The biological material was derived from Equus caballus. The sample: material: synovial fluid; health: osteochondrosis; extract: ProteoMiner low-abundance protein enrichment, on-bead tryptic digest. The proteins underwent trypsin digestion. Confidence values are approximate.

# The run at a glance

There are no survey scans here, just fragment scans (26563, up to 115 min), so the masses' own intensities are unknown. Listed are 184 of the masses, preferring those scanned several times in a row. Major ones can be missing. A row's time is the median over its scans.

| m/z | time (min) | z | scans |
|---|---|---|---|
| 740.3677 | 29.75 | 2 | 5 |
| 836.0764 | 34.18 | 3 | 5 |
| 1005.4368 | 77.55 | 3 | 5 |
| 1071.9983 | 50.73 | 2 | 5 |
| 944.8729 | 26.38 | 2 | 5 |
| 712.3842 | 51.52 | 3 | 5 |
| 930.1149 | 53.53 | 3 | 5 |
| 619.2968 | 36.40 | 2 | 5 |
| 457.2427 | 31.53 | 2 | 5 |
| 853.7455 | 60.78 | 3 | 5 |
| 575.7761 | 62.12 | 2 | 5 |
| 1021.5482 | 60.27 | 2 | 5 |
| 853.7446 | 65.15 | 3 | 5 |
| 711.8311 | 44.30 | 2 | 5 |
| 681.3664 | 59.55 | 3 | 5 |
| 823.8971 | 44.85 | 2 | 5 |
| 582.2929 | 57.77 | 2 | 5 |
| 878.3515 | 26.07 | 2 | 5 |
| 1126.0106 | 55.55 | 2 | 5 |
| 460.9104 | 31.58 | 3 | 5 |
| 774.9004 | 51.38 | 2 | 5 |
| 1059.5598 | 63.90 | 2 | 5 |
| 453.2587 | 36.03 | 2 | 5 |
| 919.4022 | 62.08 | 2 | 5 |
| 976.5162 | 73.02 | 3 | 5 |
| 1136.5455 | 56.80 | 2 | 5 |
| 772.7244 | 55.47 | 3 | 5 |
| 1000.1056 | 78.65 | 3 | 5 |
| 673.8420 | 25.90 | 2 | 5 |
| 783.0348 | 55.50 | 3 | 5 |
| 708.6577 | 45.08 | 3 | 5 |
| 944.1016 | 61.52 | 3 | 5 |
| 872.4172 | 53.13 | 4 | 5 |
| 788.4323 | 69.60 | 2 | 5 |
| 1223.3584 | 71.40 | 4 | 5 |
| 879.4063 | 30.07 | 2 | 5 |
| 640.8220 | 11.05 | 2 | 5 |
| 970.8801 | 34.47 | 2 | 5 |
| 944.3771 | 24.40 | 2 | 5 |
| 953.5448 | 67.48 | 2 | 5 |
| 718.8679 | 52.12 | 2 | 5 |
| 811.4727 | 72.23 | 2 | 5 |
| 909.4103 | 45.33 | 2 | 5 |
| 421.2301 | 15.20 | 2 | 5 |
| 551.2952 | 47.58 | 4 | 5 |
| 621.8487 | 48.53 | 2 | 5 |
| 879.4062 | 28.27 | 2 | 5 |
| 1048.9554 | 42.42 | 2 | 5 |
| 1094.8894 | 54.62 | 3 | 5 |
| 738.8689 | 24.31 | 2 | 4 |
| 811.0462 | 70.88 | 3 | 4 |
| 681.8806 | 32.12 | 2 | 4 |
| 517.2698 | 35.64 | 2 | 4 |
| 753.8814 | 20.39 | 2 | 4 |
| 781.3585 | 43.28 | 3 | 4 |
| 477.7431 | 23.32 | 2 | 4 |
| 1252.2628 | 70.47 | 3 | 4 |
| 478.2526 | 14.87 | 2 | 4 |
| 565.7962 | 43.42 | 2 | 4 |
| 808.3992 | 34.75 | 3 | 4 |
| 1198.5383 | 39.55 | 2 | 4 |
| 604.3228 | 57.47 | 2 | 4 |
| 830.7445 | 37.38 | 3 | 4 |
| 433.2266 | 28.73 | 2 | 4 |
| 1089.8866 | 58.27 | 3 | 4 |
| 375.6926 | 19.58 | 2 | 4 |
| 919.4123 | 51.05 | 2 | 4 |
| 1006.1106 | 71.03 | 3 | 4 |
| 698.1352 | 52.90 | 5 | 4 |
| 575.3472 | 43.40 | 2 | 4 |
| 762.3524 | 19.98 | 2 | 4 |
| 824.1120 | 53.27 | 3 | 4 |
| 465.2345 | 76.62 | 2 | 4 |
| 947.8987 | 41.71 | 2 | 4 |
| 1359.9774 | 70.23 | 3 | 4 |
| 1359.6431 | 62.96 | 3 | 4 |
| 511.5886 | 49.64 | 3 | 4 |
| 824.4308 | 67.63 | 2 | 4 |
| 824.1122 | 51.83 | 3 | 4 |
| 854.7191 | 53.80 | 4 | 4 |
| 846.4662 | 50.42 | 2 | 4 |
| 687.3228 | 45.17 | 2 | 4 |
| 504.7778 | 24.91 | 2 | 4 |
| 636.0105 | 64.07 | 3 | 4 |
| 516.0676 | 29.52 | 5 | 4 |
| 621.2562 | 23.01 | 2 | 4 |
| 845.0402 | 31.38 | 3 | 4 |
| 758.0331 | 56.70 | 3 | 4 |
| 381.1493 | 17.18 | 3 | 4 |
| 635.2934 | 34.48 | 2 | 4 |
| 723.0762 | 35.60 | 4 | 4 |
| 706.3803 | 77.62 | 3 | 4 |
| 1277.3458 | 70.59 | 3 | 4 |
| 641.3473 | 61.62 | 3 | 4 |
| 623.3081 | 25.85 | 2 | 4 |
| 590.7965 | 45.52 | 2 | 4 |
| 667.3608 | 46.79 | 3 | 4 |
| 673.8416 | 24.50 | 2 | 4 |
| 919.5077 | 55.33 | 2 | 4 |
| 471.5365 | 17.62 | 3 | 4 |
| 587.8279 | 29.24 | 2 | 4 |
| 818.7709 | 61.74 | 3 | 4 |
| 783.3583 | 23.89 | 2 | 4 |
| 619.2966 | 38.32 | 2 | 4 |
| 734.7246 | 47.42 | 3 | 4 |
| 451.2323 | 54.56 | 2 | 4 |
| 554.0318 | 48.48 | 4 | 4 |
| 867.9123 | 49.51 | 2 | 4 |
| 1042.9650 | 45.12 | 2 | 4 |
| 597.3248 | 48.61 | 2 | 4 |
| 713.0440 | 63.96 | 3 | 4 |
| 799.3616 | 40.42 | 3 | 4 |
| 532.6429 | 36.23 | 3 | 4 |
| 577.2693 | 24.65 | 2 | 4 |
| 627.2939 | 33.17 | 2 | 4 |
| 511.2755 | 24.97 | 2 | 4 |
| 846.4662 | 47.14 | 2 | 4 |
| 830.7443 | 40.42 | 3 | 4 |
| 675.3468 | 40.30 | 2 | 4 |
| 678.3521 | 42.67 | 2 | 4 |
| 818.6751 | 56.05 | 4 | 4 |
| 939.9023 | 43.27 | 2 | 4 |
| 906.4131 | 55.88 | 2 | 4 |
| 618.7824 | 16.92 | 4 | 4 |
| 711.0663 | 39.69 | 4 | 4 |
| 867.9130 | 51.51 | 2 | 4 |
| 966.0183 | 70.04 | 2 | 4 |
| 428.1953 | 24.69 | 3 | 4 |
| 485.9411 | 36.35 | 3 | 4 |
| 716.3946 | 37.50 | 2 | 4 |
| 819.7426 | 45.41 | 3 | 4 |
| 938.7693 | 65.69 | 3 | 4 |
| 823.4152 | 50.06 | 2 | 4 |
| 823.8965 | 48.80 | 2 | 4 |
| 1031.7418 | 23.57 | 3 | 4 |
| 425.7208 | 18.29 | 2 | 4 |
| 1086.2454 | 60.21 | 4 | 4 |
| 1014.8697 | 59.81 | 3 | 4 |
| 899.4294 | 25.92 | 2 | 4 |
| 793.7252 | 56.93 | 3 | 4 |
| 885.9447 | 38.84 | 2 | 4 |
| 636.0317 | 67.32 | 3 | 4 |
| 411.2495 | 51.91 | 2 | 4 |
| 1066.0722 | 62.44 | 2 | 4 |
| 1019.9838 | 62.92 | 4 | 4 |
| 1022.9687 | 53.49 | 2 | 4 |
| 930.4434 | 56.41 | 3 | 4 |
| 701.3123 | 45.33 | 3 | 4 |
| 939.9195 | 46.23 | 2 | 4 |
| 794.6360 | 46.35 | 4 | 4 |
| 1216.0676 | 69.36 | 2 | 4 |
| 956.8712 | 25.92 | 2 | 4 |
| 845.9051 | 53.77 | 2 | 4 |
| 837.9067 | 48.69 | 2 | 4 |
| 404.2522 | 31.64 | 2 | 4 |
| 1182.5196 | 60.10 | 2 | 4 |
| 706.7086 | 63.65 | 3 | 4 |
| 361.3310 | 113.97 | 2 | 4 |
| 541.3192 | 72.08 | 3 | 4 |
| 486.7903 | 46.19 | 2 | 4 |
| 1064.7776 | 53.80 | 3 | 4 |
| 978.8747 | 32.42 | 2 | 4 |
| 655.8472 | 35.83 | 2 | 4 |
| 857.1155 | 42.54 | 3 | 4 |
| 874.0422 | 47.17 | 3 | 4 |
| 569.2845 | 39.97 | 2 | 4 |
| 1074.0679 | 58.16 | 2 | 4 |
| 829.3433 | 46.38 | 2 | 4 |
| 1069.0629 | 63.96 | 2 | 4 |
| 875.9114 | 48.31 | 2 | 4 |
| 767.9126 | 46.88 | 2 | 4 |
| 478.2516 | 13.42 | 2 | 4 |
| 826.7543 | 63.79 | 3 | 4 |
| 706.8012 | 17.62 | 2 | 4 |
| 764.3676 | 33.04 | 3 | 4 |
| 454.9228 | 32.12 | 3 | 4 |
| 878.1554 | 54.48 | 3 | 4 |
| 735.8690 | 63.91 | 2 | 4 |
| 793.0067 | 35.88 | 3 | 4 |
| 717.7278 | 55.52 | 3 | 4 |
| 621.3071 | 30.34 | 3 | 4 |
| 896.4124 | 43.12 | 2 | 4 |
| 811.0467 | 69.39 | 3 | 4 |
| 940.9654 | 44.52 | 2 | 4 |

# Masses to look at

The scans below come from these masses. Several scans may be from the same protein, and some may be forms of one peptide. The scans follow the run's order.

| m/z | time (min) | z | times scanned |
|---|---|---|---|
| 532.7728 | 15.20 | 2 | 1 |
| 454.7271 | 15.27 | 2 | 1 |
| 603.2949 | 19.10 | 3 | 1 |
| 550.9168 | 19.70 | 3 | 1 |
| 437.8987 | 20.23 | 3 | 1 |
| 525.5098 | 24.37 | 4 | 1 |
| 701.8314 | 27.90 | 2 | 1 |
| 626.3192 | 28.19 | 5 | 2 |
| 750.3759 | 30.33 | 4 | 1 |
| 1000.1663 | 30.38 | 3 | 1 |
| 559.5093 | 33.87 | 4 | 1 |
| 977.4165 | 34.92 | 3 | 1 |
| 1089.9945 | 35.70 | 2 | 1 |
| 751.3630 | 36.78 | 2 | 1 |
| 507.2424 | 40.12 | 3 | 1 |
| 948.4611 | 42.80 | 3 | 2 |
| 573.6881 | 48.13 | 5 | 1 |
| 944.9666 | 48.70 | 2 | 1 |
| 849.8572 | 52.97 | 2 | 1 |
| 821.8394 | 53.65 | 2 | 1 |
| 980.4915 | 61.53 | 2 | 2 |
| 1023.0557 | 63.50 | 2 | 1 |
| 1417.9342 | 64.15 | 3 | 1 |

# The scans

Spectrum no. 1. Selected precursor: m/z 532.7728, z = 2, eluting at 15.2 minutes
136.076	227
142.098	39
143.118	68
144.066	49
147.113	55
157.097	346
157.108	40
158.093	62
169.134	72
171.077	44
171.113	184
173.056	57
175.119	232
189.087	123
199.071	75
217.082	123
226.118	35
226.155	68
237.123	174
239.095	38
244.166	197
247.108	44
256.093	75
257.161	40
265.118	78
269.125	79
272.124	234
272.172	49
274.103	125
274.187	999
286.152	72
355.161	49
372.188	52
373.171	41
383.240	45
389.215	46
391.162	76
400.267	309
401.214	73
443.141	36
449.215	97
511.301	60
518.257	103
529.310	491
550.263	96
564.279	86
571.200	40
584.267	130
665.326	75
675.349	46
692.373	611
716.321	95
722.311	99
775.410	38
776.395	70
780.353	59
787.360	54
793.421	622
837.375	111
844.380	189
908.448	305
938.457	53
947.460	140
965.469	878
Fragment ions:
147.113  y1
244.166  y2
400.267  y3
529.310  y4
692.373  y5
793.421  y6
908.448  y7
965.469  y8
157.097  b2
272.124  b3
373.171  b4
226.155  y2-H2O
383.240  y3-NH3
511.301  y4-H2O
675.349  y5-NH3
775.410  y6-H2O
776.395  y6-NH3
947.460  y8-H2O
355.161  b4-H2O
173.056  int. GD
189.087  int. DT-CO
199.071  int. DT-H2O
217.082  int. DT
237.123  int. TY-CO
247.108  int. TY-H2O
256.093  int. GDT-H2O
265.118  int. TY
274.103  int. GDT
286.152  int. ER
449.215  int. YER
550.263  int. TYER
136.076  immonium Y
ID: VGDTYERPK
Confidence in the match: 99%

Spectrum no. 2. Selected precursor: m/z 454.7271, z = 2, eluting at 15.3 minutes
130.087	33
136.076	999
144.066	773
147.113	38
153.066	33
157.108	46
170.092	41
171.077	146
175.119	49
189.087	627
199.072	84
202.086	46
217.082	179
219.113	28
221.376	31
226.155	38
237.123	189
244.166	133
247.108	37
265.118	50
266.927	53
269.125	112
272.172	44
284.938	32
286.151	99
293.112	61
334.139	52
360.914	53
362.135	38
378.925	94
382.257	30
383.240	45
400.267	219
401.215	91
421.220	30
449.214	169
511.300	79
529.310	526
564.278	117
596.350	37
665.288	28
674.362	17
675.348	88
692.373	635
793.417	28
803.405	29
Compared with scan 1, the neutral mass is about 156.09 Da lighter. The peaks in common include that scan's y1, y2, y3, y4, y5 and y6. Moved by the same mass: that scan's b4 to 217.082 (b2 here).
Fragment ions:
147.113  y1
244.166  y2
400.267  y3
529.310  y4
692.373  y5
793.417  y6
217.082  b2
665.288  b5
130.087  y1-NH3
226.155  y2-H2O
382.257  y3-H2O
383.240  y3-NH3
511.300  y4-H2O
674.362  y5-H2O
675.348  y5-NH3
199.072  b2-H2O
362.135  b3-H2O
189.087  a2
237.123  int. TY-CO
247.108  int. TY-H2O
265.118  int. TY
286.151  int. ER
293.112  int. YE
449.214  int. YER
136.076  immonium Y
ID: DTYERPK
Confidence in the match: 99%

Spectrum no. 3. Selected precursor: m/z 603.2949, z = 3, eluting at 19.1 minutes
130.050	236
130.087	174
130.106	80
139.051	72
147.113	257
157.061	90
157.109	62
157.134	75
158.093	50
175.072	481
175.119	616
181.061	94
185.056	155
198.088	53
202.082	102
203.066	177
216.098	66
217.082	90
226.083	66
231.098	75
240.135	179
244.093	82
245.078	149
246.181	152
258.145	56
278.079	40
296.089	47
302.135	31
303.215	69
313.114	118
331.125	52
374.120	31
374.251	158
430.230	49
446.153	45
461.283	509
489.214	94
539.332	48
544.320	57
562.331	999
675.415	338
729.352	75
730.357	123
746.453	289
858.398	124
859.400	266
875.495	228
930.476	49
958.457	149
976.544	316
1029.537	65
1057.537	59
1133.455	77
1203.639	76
Fragment ions:
175.119  y1
303.215  y2
374.251  y3
461.283  y4
562.331  y5
675.415  y6
746.453  y7
875.495  y8
976.544  y9
203.066  b2
331.125  b3
446.153  b4
1133.455  b10
157.109  y1-H2O
158.093  y1-NH3
544.320  y5-H2O
185.056  b2-H2O
313.114  b3-H2O
175.072  a2
198.088  int. SQ-H2O
216.098  int. SQ
217.082  int. DE-CO
231.098  int. TE
240.135  int. EK-H2O
244.093  int. QD
245.078  int. DE
258.145  int. EK
302.135  int. TEA
374.120  int. DEE
430.230  int. KTEA
ID: DSQDEEKTEALTSAKR
Confidence in the match: 99%

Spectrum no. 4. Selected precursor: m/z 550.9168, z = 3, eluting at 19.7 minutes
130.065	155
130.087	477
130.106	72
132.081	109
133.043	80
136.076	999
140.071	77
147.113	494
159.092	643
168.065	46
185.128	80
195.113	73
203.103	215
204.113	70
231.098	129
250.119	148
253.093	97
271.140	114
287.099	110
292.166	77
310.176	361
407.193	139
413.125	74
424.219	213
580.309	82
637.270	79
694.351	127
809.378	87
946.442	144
Fragment ions:
147.113  y1
310.176  y2
424.219  y3
580.309  y5
694.351  y6
809.378  y7
946.442  y8
130.087  y1-NH3
292.166  y2-H2O
407.193  y3-NH3
203.103  int. TE-CO
231.098  int. TE
253.093  int. HD
271.140  int. NGV
287.099  int. DNG
413.125  int. C[+57.0215]HD
133.043  immonium C(cam)
136.076  immonium Y
159.092  immonium W
ID: KTEWC[+57.0215]HDNGVNYK
Confidence in the match: 99%

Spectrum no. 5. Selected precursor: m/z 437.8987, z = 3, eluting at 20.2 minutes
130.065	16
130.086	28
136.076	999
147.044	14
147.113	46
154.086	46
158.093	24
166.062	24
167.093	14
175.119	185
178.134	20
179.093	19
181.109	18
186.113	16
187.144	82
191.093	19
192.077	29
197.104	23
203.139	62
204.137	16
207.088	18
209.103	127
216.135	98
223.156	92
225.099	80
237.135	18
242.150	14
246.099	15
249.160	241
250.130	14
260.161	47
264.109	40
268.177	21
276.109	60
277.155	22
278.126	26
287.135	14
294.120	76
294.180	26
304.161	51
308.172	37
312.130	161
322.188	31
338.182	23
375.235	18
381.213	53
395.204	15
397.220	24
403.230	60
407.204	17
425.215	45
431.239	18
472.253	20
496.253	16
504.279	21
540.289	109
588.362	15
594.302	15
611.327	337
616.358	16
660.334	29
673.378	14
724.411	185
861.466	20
Fragment ions:
175.119  y1
304.161  y2
403.230  y3
540.289  y4
611.327  y5
724.411  y6
861.466  y7
431.239  y7++
277.155  b2
158.093  y1-NH3
287.135  y2-NH3
594.302  y5-NH3
249.160  a2
181.109  int. AH-CO
197.104  int. SH-CO
207.088  int. SH-H2O
209.103  int. AH
225.099  int. SH
237.135  int. HV
294.120  int. SSH-H2O
308.172  int. AHV
312.130  int. SSH
322.188  int. HIA
338.182  int. SHI
425.215  int. LSSH
136.076  immonium Y
ID: YLSSHIAHVER
Confidence in the match: 99%

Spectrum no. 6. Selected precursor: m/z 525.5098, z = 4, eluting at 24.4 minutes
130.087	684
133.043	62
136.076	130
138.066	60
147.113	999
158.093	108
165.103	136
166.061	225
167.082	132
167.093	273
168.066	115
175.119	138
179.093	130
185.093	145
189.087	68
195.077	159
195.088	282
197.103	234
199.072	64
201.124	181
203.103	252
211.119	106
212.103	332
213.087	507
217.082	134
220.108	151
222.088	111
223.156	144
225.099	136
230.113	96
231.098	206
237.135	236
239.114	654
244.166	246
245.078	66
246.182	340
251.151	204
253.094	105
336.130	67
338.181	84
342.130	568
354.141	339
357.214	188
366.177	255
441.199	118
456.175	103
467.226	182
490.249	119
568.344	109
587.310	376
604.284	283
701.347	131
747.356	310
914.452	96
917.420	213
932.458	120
Fragment ions:
147.113  y1
246.182  y2
490.249  y4
587.310  y5
701.347  y6
917.420  y8
239.114  b2
354.141  b3
467.226  b4
604.284  b5
932.458  b8
130.087  y1-NH3
357.214  y3-H2O
336.130  b3-H2O
914.452  b8-H2O
211.119  a2
185.093  int. PD-CO
189.087  int. SE-CO
197.103  int. SH-CO
199.072  int. SE-H2O
201.124  int. IS
212.103  int. NP
213.087  int. PD
217.082  int. SE
223.156  int. LH-CO
225.099  int. SH
245.078  int. DE
251.151  int. LH
253.094  int. HD
338.181  int. SHI
342.130  int. PDE
366.177  int. HDL
441.199  int. PDEV
456.175  int. ENPD
ID: THDLHIQSHISENPDEVK
Confidence in the match: 75%

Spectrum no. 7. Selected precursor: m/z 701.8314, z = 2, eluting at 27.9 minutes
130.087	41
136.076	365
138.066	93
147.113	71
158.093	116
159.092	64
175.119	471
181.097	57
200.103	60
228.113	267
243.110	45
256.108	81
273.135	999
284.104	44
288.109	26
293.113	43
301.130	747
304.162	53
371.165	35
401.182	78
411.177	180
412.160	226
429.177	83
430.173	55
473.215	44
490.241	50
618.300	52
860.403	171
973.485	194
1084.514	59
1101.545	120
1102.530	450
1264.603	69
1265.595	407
Fragment ions:
175.119  y1
304.162  y2
490.241  y3
618.300  y4
860.403  y6
973.485  y7
1102.530  y8
1265.595  y9
301.130  b2
430.173  b3
158.093  y1-NH3
473.215  y3-NH3
1084.514  y8-H2O
412.160  b3-H2O
273.135  a2
243.110  int. NQ
293.113  int. YQ[+0.9840]
371.165  int. NQQ
136.076  immonium Y
159.092  immonium W
ID: HYQ[+0.9840]INQQWER
Confidence in the match: 98%

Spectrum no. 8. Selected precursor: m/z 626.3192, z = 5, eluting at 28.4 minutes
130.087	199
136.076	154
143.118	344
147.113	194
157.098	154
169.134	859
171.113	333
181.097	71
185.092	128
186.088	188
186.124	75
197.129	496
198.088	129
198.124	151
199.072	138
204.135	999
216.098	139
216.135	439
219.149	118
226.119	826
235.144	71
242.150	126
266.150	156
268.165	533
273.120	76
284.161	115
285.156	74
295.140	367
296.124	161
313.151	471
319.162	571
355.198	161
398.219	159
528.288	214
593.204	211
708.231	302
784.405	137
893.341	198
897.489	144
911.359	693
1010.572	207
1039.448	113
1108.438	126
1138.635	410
Fragment ions:
147.113  y1
204.135  y2
319.162  y3
911.359  y8
1039.448  y9
528.288  b4
784.405  b6
897.489  b7
1010.572  b8
1138.635  b9
130.087  y1-NH3
186.124  y2-H2O
893.341  y8-H2O
266.150  int. SPV-H2O
268.165  int. PVA
273.120  int. GQS
284.161  int. SPV
285.156  int. VGQ
295.140  int. PQS-H2O
313.151  int. PQS
355.198  int. SPVA
593.204  int. PGC[+57.0215]YD
708.231  int. PGC[+57.0215]YDN[+0.9840]
136.076  immonium Y
ID: KRQDQQIIQPQSPVAVGQSKPGC[+57.0215]YDN[+0.9840]GK
Confidence in the match: 90%

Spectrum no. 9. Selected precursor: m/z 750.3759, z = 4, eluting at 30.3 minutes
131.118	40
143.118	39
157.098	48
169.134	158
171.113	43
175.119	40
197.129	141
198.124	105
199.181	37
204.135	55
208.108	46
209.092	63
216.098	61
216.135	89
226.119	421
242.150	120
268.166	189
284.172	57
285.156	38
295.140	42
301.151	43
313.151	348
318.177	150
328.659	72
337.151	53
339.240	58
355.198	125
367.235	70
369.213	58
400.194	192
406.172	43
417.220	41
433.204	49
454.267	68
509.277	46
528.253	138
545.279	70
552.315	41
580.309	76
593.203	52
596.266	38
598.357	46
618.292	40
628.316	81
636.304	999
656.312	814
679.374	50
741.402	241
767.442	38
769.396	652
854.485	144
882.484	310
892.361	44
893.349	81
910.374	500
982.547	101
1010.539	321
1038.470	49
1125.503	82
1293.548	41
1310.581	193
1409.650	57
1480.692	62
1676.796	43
Fragment ions:
204.135  y2
318.177  y3
433.204  y4
596.266  y5
910.374  y8
1038.470  y9
1125.503  y10
1310.581  y12
1409.650  y13
1480.692  y14
1676.796  y16
400.194  b3
528.253  b4
656.312  b5
328.659  b5++
769.396  b6
882.484  b7
1010.539  b8
301.151  y3-NH3
892.361  y8-H2O
893.349  y8-NH3
1293.548  y12-NH3
628.316  a5
741.402  a6
854.485  a7
982.547  a8
143.118  int. VA-CO
157.098  int. VG
169.134  int. PV-CO
171.113  int. VA
197.129  int. PV
198.124  int. QP-CO
216.098  int. QS
216.135  int. SK
226.119  int. QP
242.150  int. QI
268.166  int. PVA
285.156  int. VGQ
295.140  int. PQS-H2O
313.151  int. PQS
355.198  int. SPVA
367.235  int. PVAV
552.315  int. PVAVGQ
580.309  int. PQSPVA
593.203  int. PGC[+57.0215]YD
ID: RQDQQIIQPQSPVAVGQSKPGC[+57.0215]YDNGK
Confidence in the match: 99%

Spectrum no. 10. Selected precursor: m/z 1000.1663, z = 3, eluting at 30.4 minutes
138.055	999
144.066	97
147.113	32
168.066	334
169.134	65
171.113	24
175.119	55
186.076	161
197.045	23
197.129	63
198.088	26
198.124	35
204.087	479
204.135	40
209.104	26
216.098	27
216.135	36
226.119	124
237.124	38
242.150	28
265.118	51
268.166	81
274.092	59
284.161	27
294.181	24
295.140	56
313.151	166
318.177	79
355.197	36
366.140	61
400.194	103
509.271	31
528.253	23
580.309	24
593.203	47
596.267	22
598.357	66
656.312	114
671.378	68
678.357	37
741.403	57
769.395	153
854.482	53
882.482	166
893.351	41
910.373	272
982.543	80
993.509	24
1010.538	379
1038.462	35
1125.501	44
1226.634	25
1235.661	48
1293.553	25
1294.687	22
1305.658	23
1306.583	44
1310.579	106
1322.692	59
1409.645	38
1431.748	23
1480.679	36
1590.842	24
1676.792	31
The same neutral mass as scan 9, at another charge and at about the same time. The peaks in common include scan 9's y3, y5, y8, y9, y10, y12, y13 and y14.
Fragment ions:
147.113  y1
204.135  y2
318.177  y3
596.267  y5
910.373  y8
1038.462  y9
1125.501  y10
1310.579  y12
1409.645  y13
1480.679  y14
400.194  b3
528.253  b4
656.312  b5
769.395  b6
882.482  b7
1010.538  b8
1235.661  b10
1322.692  b11
893.351  y8-NH3
1293.553  y12-NH3
993.509  b8-NH3
1305.658  b11-NH3
741.403  a6
854.482  a7
982.543  a8
1294.687  a11
268.166  int. PVA
284.161  int. SPV
295.140  int. PQS-H2O
313.151  int. PQS
355.197  int. SPVA
509.271  int. PQSPV
580.309  int. PQSPVA
593.203  int. PGC[+57.0215]YD
ID: RQDQQIIQPQSPVAVGQSKPGC[+57.0215]YDNGK
Confidence in the match: 99%

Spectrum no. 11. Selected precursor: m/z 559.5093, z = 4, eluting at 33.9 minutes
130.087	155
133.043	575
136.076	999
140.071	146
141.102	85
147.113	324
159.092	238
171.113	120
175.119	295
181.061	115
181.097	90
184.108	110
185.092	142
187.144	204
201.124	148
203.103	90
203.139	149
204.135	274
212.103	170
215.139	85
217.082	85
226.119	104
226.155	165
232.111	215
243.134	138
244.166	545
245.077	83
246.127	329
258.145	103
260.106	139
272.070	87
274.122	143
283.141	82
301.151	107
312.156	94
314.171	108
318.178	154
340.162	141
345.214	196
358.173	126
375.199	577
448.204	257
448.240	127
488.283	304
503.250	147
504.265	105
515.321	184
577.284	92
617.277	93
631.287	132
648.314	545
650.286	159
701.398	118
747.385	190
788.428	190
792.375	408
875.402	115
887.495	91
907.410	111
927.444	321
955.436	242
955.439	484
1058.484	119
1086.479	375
Fragment ions:
147.113  y1
204.135  y2
318.178  y3
375.199  y4
488.283  y5
648.314  y6
747.385  y7
907.410  y8
448.240  b3
577.284  b4
792.375  b7
955.439  b8
1086.479  b9
130.087  y1-NH3
301.151  y3-NH3
358.173  y4-NH3
631.287  y6-NH3
927.444  a8
1058.484  a9
171.113  int. LG
215.139  int. LE-CO
232.111  int. C[+57.0215]V-CO
243.134  int. LE
246.127  int. C[+57.0215]L-CO
260.106  int. C[+57.0215]V
274.122  int. C[+57.0215]L
133.043  immonium C(cam)
136.076  immonium Y
ID: [+57.0215]-RPHETGGYMLEC[+57.0215]VC[+57.0215]LGNGK
Confidence in the match: 70%

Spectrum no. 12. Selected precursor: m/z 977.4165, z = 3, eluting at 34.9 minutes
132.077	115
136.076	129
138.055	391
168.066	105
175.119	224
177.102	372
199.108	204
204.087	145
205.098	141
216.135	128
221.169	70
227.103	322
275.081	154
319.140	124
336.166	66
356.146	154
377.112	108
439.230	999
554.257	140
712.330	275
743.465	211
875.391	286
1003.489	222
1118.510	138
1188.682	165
Fragment ions:
175.119  y1
439.230  y3
554.257  y4
712.330  y6
875.391  y7
1003.489  y8
1118.510  y9
205.098  b2
319.140  b3
177.102  a2
199.108  int. PE-CO
216.135  int. SK
227.103  int. PE
275.081  int. NC[+57.0215]
356.146  int. EPE
377.112  int. C[+57.0215]ES
136.076  immonium Y
ID: GFNC[+57.0215]ESKPEPEETC[+57.0215]FDKYTGN[+0.9840]TYR
Confidence in the match: 90%

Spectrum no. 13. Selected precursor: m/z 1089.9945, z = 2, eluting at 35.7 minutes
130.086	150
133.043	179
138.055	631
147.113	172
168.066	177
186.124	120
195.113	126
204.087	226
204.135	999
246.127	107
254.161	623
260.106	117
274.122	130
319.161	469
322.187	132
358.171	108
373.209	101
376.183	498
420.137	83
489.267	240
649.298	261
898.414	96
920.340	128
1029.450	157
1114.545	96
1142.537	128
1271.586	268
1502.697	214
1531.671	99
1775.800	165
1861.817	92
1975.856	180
Fragment ions:
147.113  y1
204.135  y2
319.161  y3
376.183  y4
489.267  y5
649.298  y6
254.161  b2
898.414  b8
1029.450  b9
1142.537  b10
1271.586  b11
1975.856  b17
130.086  y1-NH3
186.124  y2-H2O
358.171  y4-H2O
373.209  b3-H2O
1114.545  a10
246.127  int. C[+57.0215]L-CO
260.106  int. C[+57.0215]V
274.122  int. C[+57.0215]L
420.137  int. C[+57.0215]VC[+57.0215]
133.043  immonium C(cam)
ID: RPHETGGYMLEC[+57.0215]VC[+57.0215]LGN[+0.9840]GK
Confidence in the match: 99%

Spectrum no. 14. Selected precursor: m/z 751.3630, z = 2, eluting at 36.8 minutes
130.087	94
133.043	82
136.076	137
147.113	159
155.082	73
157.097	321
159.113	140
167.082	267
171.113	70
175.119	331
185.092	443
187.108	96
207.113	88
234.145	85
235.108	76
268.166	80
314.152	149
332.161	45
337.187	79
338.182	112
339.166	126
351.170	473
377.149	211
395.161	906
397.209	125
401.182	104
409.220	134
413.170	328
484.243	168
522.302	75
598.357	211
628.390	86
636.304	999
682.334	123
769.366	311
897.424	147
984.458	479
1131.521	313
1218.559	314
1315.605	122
Fragment ions:
175.119  y1
338.182  y2
409.220  y3
522.302  y4
682.334  y5
769.366  y6
897.424  y7
984.458  y8
1131.521  y9
1218.559  y10
1315.605  y11
187.108  b2
159.113  a2
314.152  int. PSF-H2O
332.161  int. PSF
133.043  immonium C(cam)
136.076  immonium Y
ID: VSPSFSQSC[+57.0215]LAYR
Confidence in the match: 99%

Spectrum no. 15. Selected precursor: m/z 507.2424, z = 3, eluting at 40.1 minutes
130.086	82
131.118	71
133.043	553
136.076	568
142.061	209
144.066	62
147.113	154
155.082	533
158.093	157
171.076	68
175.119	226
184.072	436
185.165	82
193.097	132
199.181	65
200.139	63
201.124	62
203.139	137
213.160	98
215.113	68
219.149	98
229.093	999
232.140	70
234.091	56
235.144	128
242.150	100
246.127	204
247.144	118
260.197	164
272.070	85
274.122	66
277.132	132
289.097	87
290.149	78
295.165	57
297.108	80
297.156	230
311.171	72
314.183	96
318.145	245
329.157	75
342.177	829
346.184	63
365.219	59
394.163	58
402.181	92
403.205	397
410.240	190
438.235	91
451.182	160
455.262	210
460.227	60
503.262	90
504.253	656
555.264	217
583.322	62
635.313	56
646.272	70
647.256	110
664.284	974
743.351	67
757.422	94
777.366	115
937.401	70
Fragment ions:
175.119  y1
232.140  y2
346.184  y3
403.205  y4
504.253  y5
664.284  y6
777.366  y7
937.401  y8
229.093  b2
342.177  b3
455.262  b4
583.322  b5
743.351  b6
158.093  y1-NH3
215.113  y2-NH3
329.157  y3-NH3
646.272  y6-H2O
647.256  y6-NH3
438.235  b4-NH3
314.183  a3
242.150  int. LQ
246.127  int. C[+57.0215]I-CO
274.122  int. C[+57.0215]I
289.097  int. QC[+57.0215]
402.181  int. LQC[+57.0215]
133.043  immonium C(cam)
ID: [+57.0215]-GNLLQC[+57.0215]IC[+57.0215]TGNGR
Confidence in the match: 75%

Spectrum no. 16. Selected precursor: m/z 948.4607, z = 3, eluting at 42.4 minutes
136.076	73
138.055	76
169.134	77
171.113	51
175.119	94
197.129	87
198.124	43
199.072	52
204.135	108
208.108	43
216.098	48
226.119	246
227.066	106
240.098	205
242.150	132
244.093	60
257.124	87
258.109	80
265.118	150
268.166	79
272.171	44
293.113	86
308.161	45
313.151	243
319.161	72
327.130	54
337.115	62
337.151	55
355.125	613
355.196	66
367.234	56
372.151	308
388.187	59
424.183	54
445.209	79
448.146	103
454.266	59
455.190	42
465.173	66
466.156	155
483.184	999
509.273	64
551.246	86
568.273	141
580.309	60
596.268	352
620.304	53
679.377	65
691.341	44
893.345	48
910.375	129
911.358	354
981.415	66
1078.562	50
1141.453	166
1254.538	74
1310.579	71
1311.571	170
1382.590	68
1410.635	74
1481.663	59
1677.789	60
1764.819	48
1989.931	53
Against scan 8, the neutral mass is about 284.20 Da lighter. Shared peaks include scan 8's y2, y3 and y8. Moved by the same mass: that scan's b4 to 244.093 (b2 here).
Fragment ions:
204.135  y2
319.161  y3
911.358  y8
1254.538  y11
1311.571  y12
1410.635  y13
1481.663  y14
1677.789  y16
1764.819  y17
1989.931  y19
244.093  b2
372.151  b3
893.345  y8-H2O
227.066  b2-NH3
355.125  b3-NH3
483.184  b4-NH3
596.268  b5-NH3
216.098  a2
169.134  int. PV-CO
171.113  int. VA
197.129  int. PV
198.124  int. QP-CO
226.119  int. QP
242.150  int. QI
257.124  int. QQ
268.166  int. PVA
313.151  int. PQS
355.196  int. SPVA
367.234  int. PVAV
509.273  int. PQSPV
580.309  int. PQSPVA
136.076  immonium Y
ID: QDQQIIQPQSPVAVGQSKPGC[+57.0215]YDN[+0.9840]GK
Confidence in the match: 90%

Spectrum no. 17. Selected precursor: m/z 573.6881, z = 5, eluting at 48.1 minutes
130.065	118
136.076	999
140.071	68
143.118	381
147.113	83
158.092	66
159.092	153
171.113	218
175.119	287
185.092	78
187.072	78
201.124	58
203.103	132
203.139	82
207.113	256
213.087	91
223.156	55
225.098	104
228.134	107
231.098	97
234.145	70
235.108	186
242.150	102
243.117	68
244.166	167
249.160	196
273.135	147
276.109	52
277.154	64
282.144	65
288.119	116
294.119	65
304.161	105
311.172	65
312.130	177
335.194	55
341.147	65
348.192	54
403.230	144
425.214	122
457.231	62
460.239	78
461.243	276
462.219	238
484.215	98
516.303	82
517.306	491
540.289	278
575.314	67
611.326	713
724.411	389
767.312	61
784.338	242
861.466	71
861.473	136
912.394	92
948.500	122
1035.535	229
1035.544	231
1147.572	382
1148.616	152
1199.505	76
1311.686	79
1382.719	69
Against scan 5, the neutral mass is about 1552.73 Da heavier. Recurring here: that scan's y1, y2, y3, y4, y5, y6 and y7.
Fragment ions:
175.119  y1
304.161  y2
403.230  y3
540.289  y4
611.326  y5
724.411  y6
861.466  y7
948.500  y8
1035.535  y9
1148.616  y10
1311.686  y11
1382.719  y12
457.231  b3
784.338  b6
912.394  b7
1199.505  b10
158.092  y1-NH3
767.312  b6-NH3
273.135  a2
143.118  int. GL-CO
171.113  int. GL
185.092  int. DP-CO
187.072  int. EG
201.124  int. LS
203.103  int. TE-CO
207.113  int. AY-CO
213.087  int. DP
225.098  int. SH
228.134  int. GLG
231.098  int. TE
235.108  int. AY
242.150  int. GLA
249.160  int. YL-CO
277.154  int. YL
288.119  int. TEG
294.119  int. SSH-H2O
312.130  int. SSH
341.147  int. PDQ
348.192  int. LAY
425.214  int. LSSH
484.215  int. RDPD
136.076  immonium Y
159.092  immonium W
ID: NWRDPDQTEGLGLAYLSSHIAHVER
Confidence in the match: 99%

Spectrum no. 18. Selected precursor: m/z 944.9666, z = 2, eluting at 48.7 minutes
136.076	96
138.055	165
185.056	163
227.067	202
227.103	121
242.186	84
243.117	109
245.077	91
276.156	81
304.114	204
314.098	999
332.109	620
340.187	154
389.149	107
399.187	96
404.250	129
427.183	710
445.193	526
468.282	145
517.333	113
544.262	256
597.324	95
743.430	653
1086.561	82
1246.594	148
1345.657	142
Fragment ions:
276.156  y2
404.250  y3
517.333  y4
743.430  y6
1086.561  y9
1246.594  y10
1345.657  y11
245.077  b2
332.109  b3
445.193  b4
544.262  b5
227.067  b2-H2O
314.098  b3-H2O
427.183  b4-H2O
304.114  a3
227.103  int. PE
242.186  int. LK
340.187  int. PEL
389.149  int. VC[+57.0215]E
468.282  int. PELK
597.324  int. PELKE
ID: [+42.0106]-SDSLVVC[+57.0215]EVDPELKEK
Confidence in the match: 99%

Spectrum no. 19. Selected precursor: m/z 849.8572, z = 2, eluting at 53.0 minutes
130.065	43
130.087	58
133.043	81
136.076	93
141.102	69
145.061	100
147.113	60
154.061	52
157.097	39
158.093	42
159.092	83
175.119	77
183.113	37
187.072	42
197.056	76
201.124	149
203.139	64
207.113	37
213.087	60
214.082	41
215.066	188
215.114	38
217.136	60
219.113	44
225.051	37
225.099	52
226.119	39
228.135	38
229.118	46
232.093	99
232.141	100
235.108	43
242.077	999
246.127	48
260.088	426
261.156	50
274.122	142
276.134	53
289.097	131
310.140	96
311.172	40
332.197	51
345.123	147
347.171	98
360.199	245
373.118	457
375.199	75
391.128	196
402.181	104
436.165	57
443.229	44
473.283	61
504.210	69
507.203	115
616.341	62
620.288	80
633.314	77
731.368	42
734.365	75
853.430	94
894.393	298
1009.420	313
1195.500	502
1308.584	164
Fragment ions:
175.119  y1
232.141  y2
360.199  y4
473.283  y5
633.314  y6
734.365  y7
894.393  y8
1009.420  y9
1195.500  y10
1308.584  y11
260.088  b2
391.128  b3
504.210  b4
158.093  y1-NH3
215.114  y2-NH3
242.077  b2-H2O
373.118  b3-H2O
145.061  a1
232.093  a2
246.127  int. C[+57.0215]I-CO
274.122  int. C[+57.0215]I
402.181  int. C[+57.0215]IGA
133.043  immonium C(cam)
159.092  immonium W
ID: [+57.0215]-DSMIWDC[+57.0215]TC[+57.0215]IGAGR
Confidence in the match: 70%

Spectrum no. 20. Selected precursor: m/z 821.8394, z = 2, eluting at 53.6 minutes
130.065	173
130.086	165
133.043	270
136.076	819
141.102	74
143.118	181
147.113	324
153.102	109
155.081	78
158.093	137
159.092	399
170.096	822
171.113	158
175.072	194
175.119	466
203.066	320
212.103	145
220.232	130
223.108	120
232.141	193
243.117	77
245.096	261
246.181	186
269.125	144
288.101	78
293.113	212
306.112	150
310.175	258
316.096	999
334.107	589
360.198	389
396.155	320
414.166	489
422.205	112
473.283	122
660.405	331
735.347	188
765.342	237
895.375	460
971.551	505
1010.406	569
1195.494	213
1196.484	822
Fragment ions: -
ID: no confident match

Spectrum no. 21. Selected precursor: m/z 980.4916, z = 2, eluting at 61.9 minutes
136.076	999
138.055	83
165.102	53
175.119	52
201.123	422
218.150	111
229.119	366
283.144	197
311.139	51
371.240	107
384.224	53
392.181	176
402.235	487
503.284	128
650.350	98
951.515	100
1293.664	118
Fragment ions:
218.150  y2
402.235  y4
503.284  y5
650.350  y6
951.515  y9
1293.664  y13
229.119  b2
392.181  b3
384.224  y4-H2O
201.123  a2
283.144  int. YF-CO
311.139  int. YF
136.076  immonium Y
ID: DIYFQGGDITTVFTPSAK
Confidence in the match: 90%

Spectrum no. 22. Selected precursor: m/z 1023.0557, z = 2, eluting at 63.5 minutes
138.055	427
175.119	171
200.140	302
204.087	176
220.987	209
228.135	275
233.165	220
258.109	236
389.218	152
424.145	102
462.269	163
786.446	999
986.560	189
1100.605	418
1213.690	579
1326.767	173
Fragment ions:
175.119  y1
462.269  y4
786.446  y7
986.560  y9
1100.605  y10
1213.690  y11
1326.767  y12
389.218  b3
233.165  a2
200.140  int. LN-CO
228.135  int. LN
258.109  int. QE
ID: LFQENSILNSLPLNSLSR
Confidence in the match: 90%

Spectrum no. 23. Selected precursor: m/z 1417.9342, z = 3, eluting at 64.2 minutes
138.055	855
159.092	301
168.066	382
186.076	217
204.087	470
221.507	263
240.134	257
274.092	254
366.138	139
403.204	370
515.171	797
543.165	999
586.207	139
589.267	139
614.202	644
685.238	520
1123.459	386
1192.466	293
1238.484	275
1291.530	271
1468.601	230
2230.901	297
Fragment ions:
403.204  y4
589.267  y6
1123.459  y10
1238.484  y11
1468.601  y13
2230.901  y19
543.165  b4
614.202  b5
685.238  b6
1192.466  b11
1291.530  b12
515.171  a4
586.207  a5
159.092  immonium W
ID: C[+39.9949]FDHAAGTSYVVGETWEKPYQGWMMVDC[+57.0215]TC[+57.0215]LGEGNGR
Confidence in the match: 35%

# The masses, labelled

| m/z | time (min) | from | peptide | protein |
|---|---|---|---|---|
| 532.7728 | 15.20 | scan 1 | VGDTYERPK | FN1 |
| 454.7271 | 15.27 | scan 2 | DTYERPK | FN1 |
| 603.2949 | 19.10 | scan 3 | DSQDEEKTEALTSAKR | GSN |
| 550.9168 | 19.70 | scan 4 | KTEWC[+57.0215]HDNGVNYK | a variant or close relative of FN1 |
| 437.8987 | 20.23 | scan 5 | YLSSHIAHVER | GSN |
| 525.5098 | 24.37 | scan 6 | THDLHIQSHISENPDEVK (uncertain) | - |
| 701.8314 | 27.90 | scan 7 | HYQ[+0.9840]INQQWER | FN1 |
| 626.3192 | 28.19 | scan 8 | KRQDQQIIQPQSPVAVGQSKPGC[+57.0215]YDN[+0.9840]GK | FN1 |
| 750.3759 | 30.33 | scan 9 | RQDQQIIQPQSPVAVGQSKPGC[+57.0215]YDNGK | FN1 |
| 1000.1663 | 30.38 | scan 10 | RQDQQIIQPQSPVAVGQSKPGC[+57.0215]YDNGK | FN1 |
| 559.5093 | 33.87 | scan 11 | [+57.0215]-RPHETGGYMLEC[+57.0215]VC[+57.0215]LGNGK (uncertain) | FN1, if the peptide is right |
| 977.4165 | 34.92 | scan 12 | GFNC[+57.0215]ESKPEPEETC[+57.0215]FDKYTGN[+0.9840]TYR | FN1 |
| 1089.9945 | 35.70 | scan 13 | RPHETGGYMLEC[+57.0215]VC[+57.0215]LGN[+0.9840]GK | FN1 |
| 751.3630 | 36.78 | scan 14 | VSPSFSQSC[+57.0215]LAYR | ENPP2 |
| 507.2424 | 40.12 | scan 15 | [+57.0215]-GNLLQC[+57.0215]IC[+57.0215]TGNGR (uncertain) | FN1, if the peptide is right |
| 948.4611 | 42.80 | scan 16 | QDQQIIQPQSPVAVGQSKPGC[+57.0215]YDN[+0.9840]GK | FN1 |
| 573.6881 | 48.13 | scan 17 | NWRDPDQTEGLGLAYLSSHIAHVER | GSN |
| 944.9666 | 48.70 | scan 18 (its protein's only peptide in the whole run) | [+42.0106]-SDSLVVC[+57.0215]EVDPELKEK | GMFG (rests on one peptide) |
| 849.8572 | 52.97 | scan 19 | [+57.0215]-DSMIWDC[+57.0215]TC[+57.0215]IGAGR (uncertain) | FN1, if the peptide is right |
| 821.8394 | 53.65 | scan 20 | not assigned | - |
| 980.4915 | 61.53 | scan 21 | DIYFQGGDITTVFTPSAK | F11 |
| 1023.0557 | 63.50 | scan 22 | LFQENSILNSLPLNSLSR | ATP6AP2 |
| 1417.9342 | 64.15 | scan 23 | C[+39.9949]FDHAAGTSYVVGETWEKPYQGWMMVDC[+57.0215]TC[+57.0215]LGEGNGR (only a guess) | FN1, if the peptide is right |

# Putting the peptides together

- Scans 1, 2, 4, 7, 8, 9, 10, 12, 13 and 16: 9 peptides of Fibronectin (FN1, Q28377) or of its close relatives. Scans 11, 15, 19 and 23 may belong here too.
- Scans 3, 5 and 17: 3 peptides of Gelsolin (GSN, Q28372). These scans cover residues 344-368 and 663-678 of its 731 residues.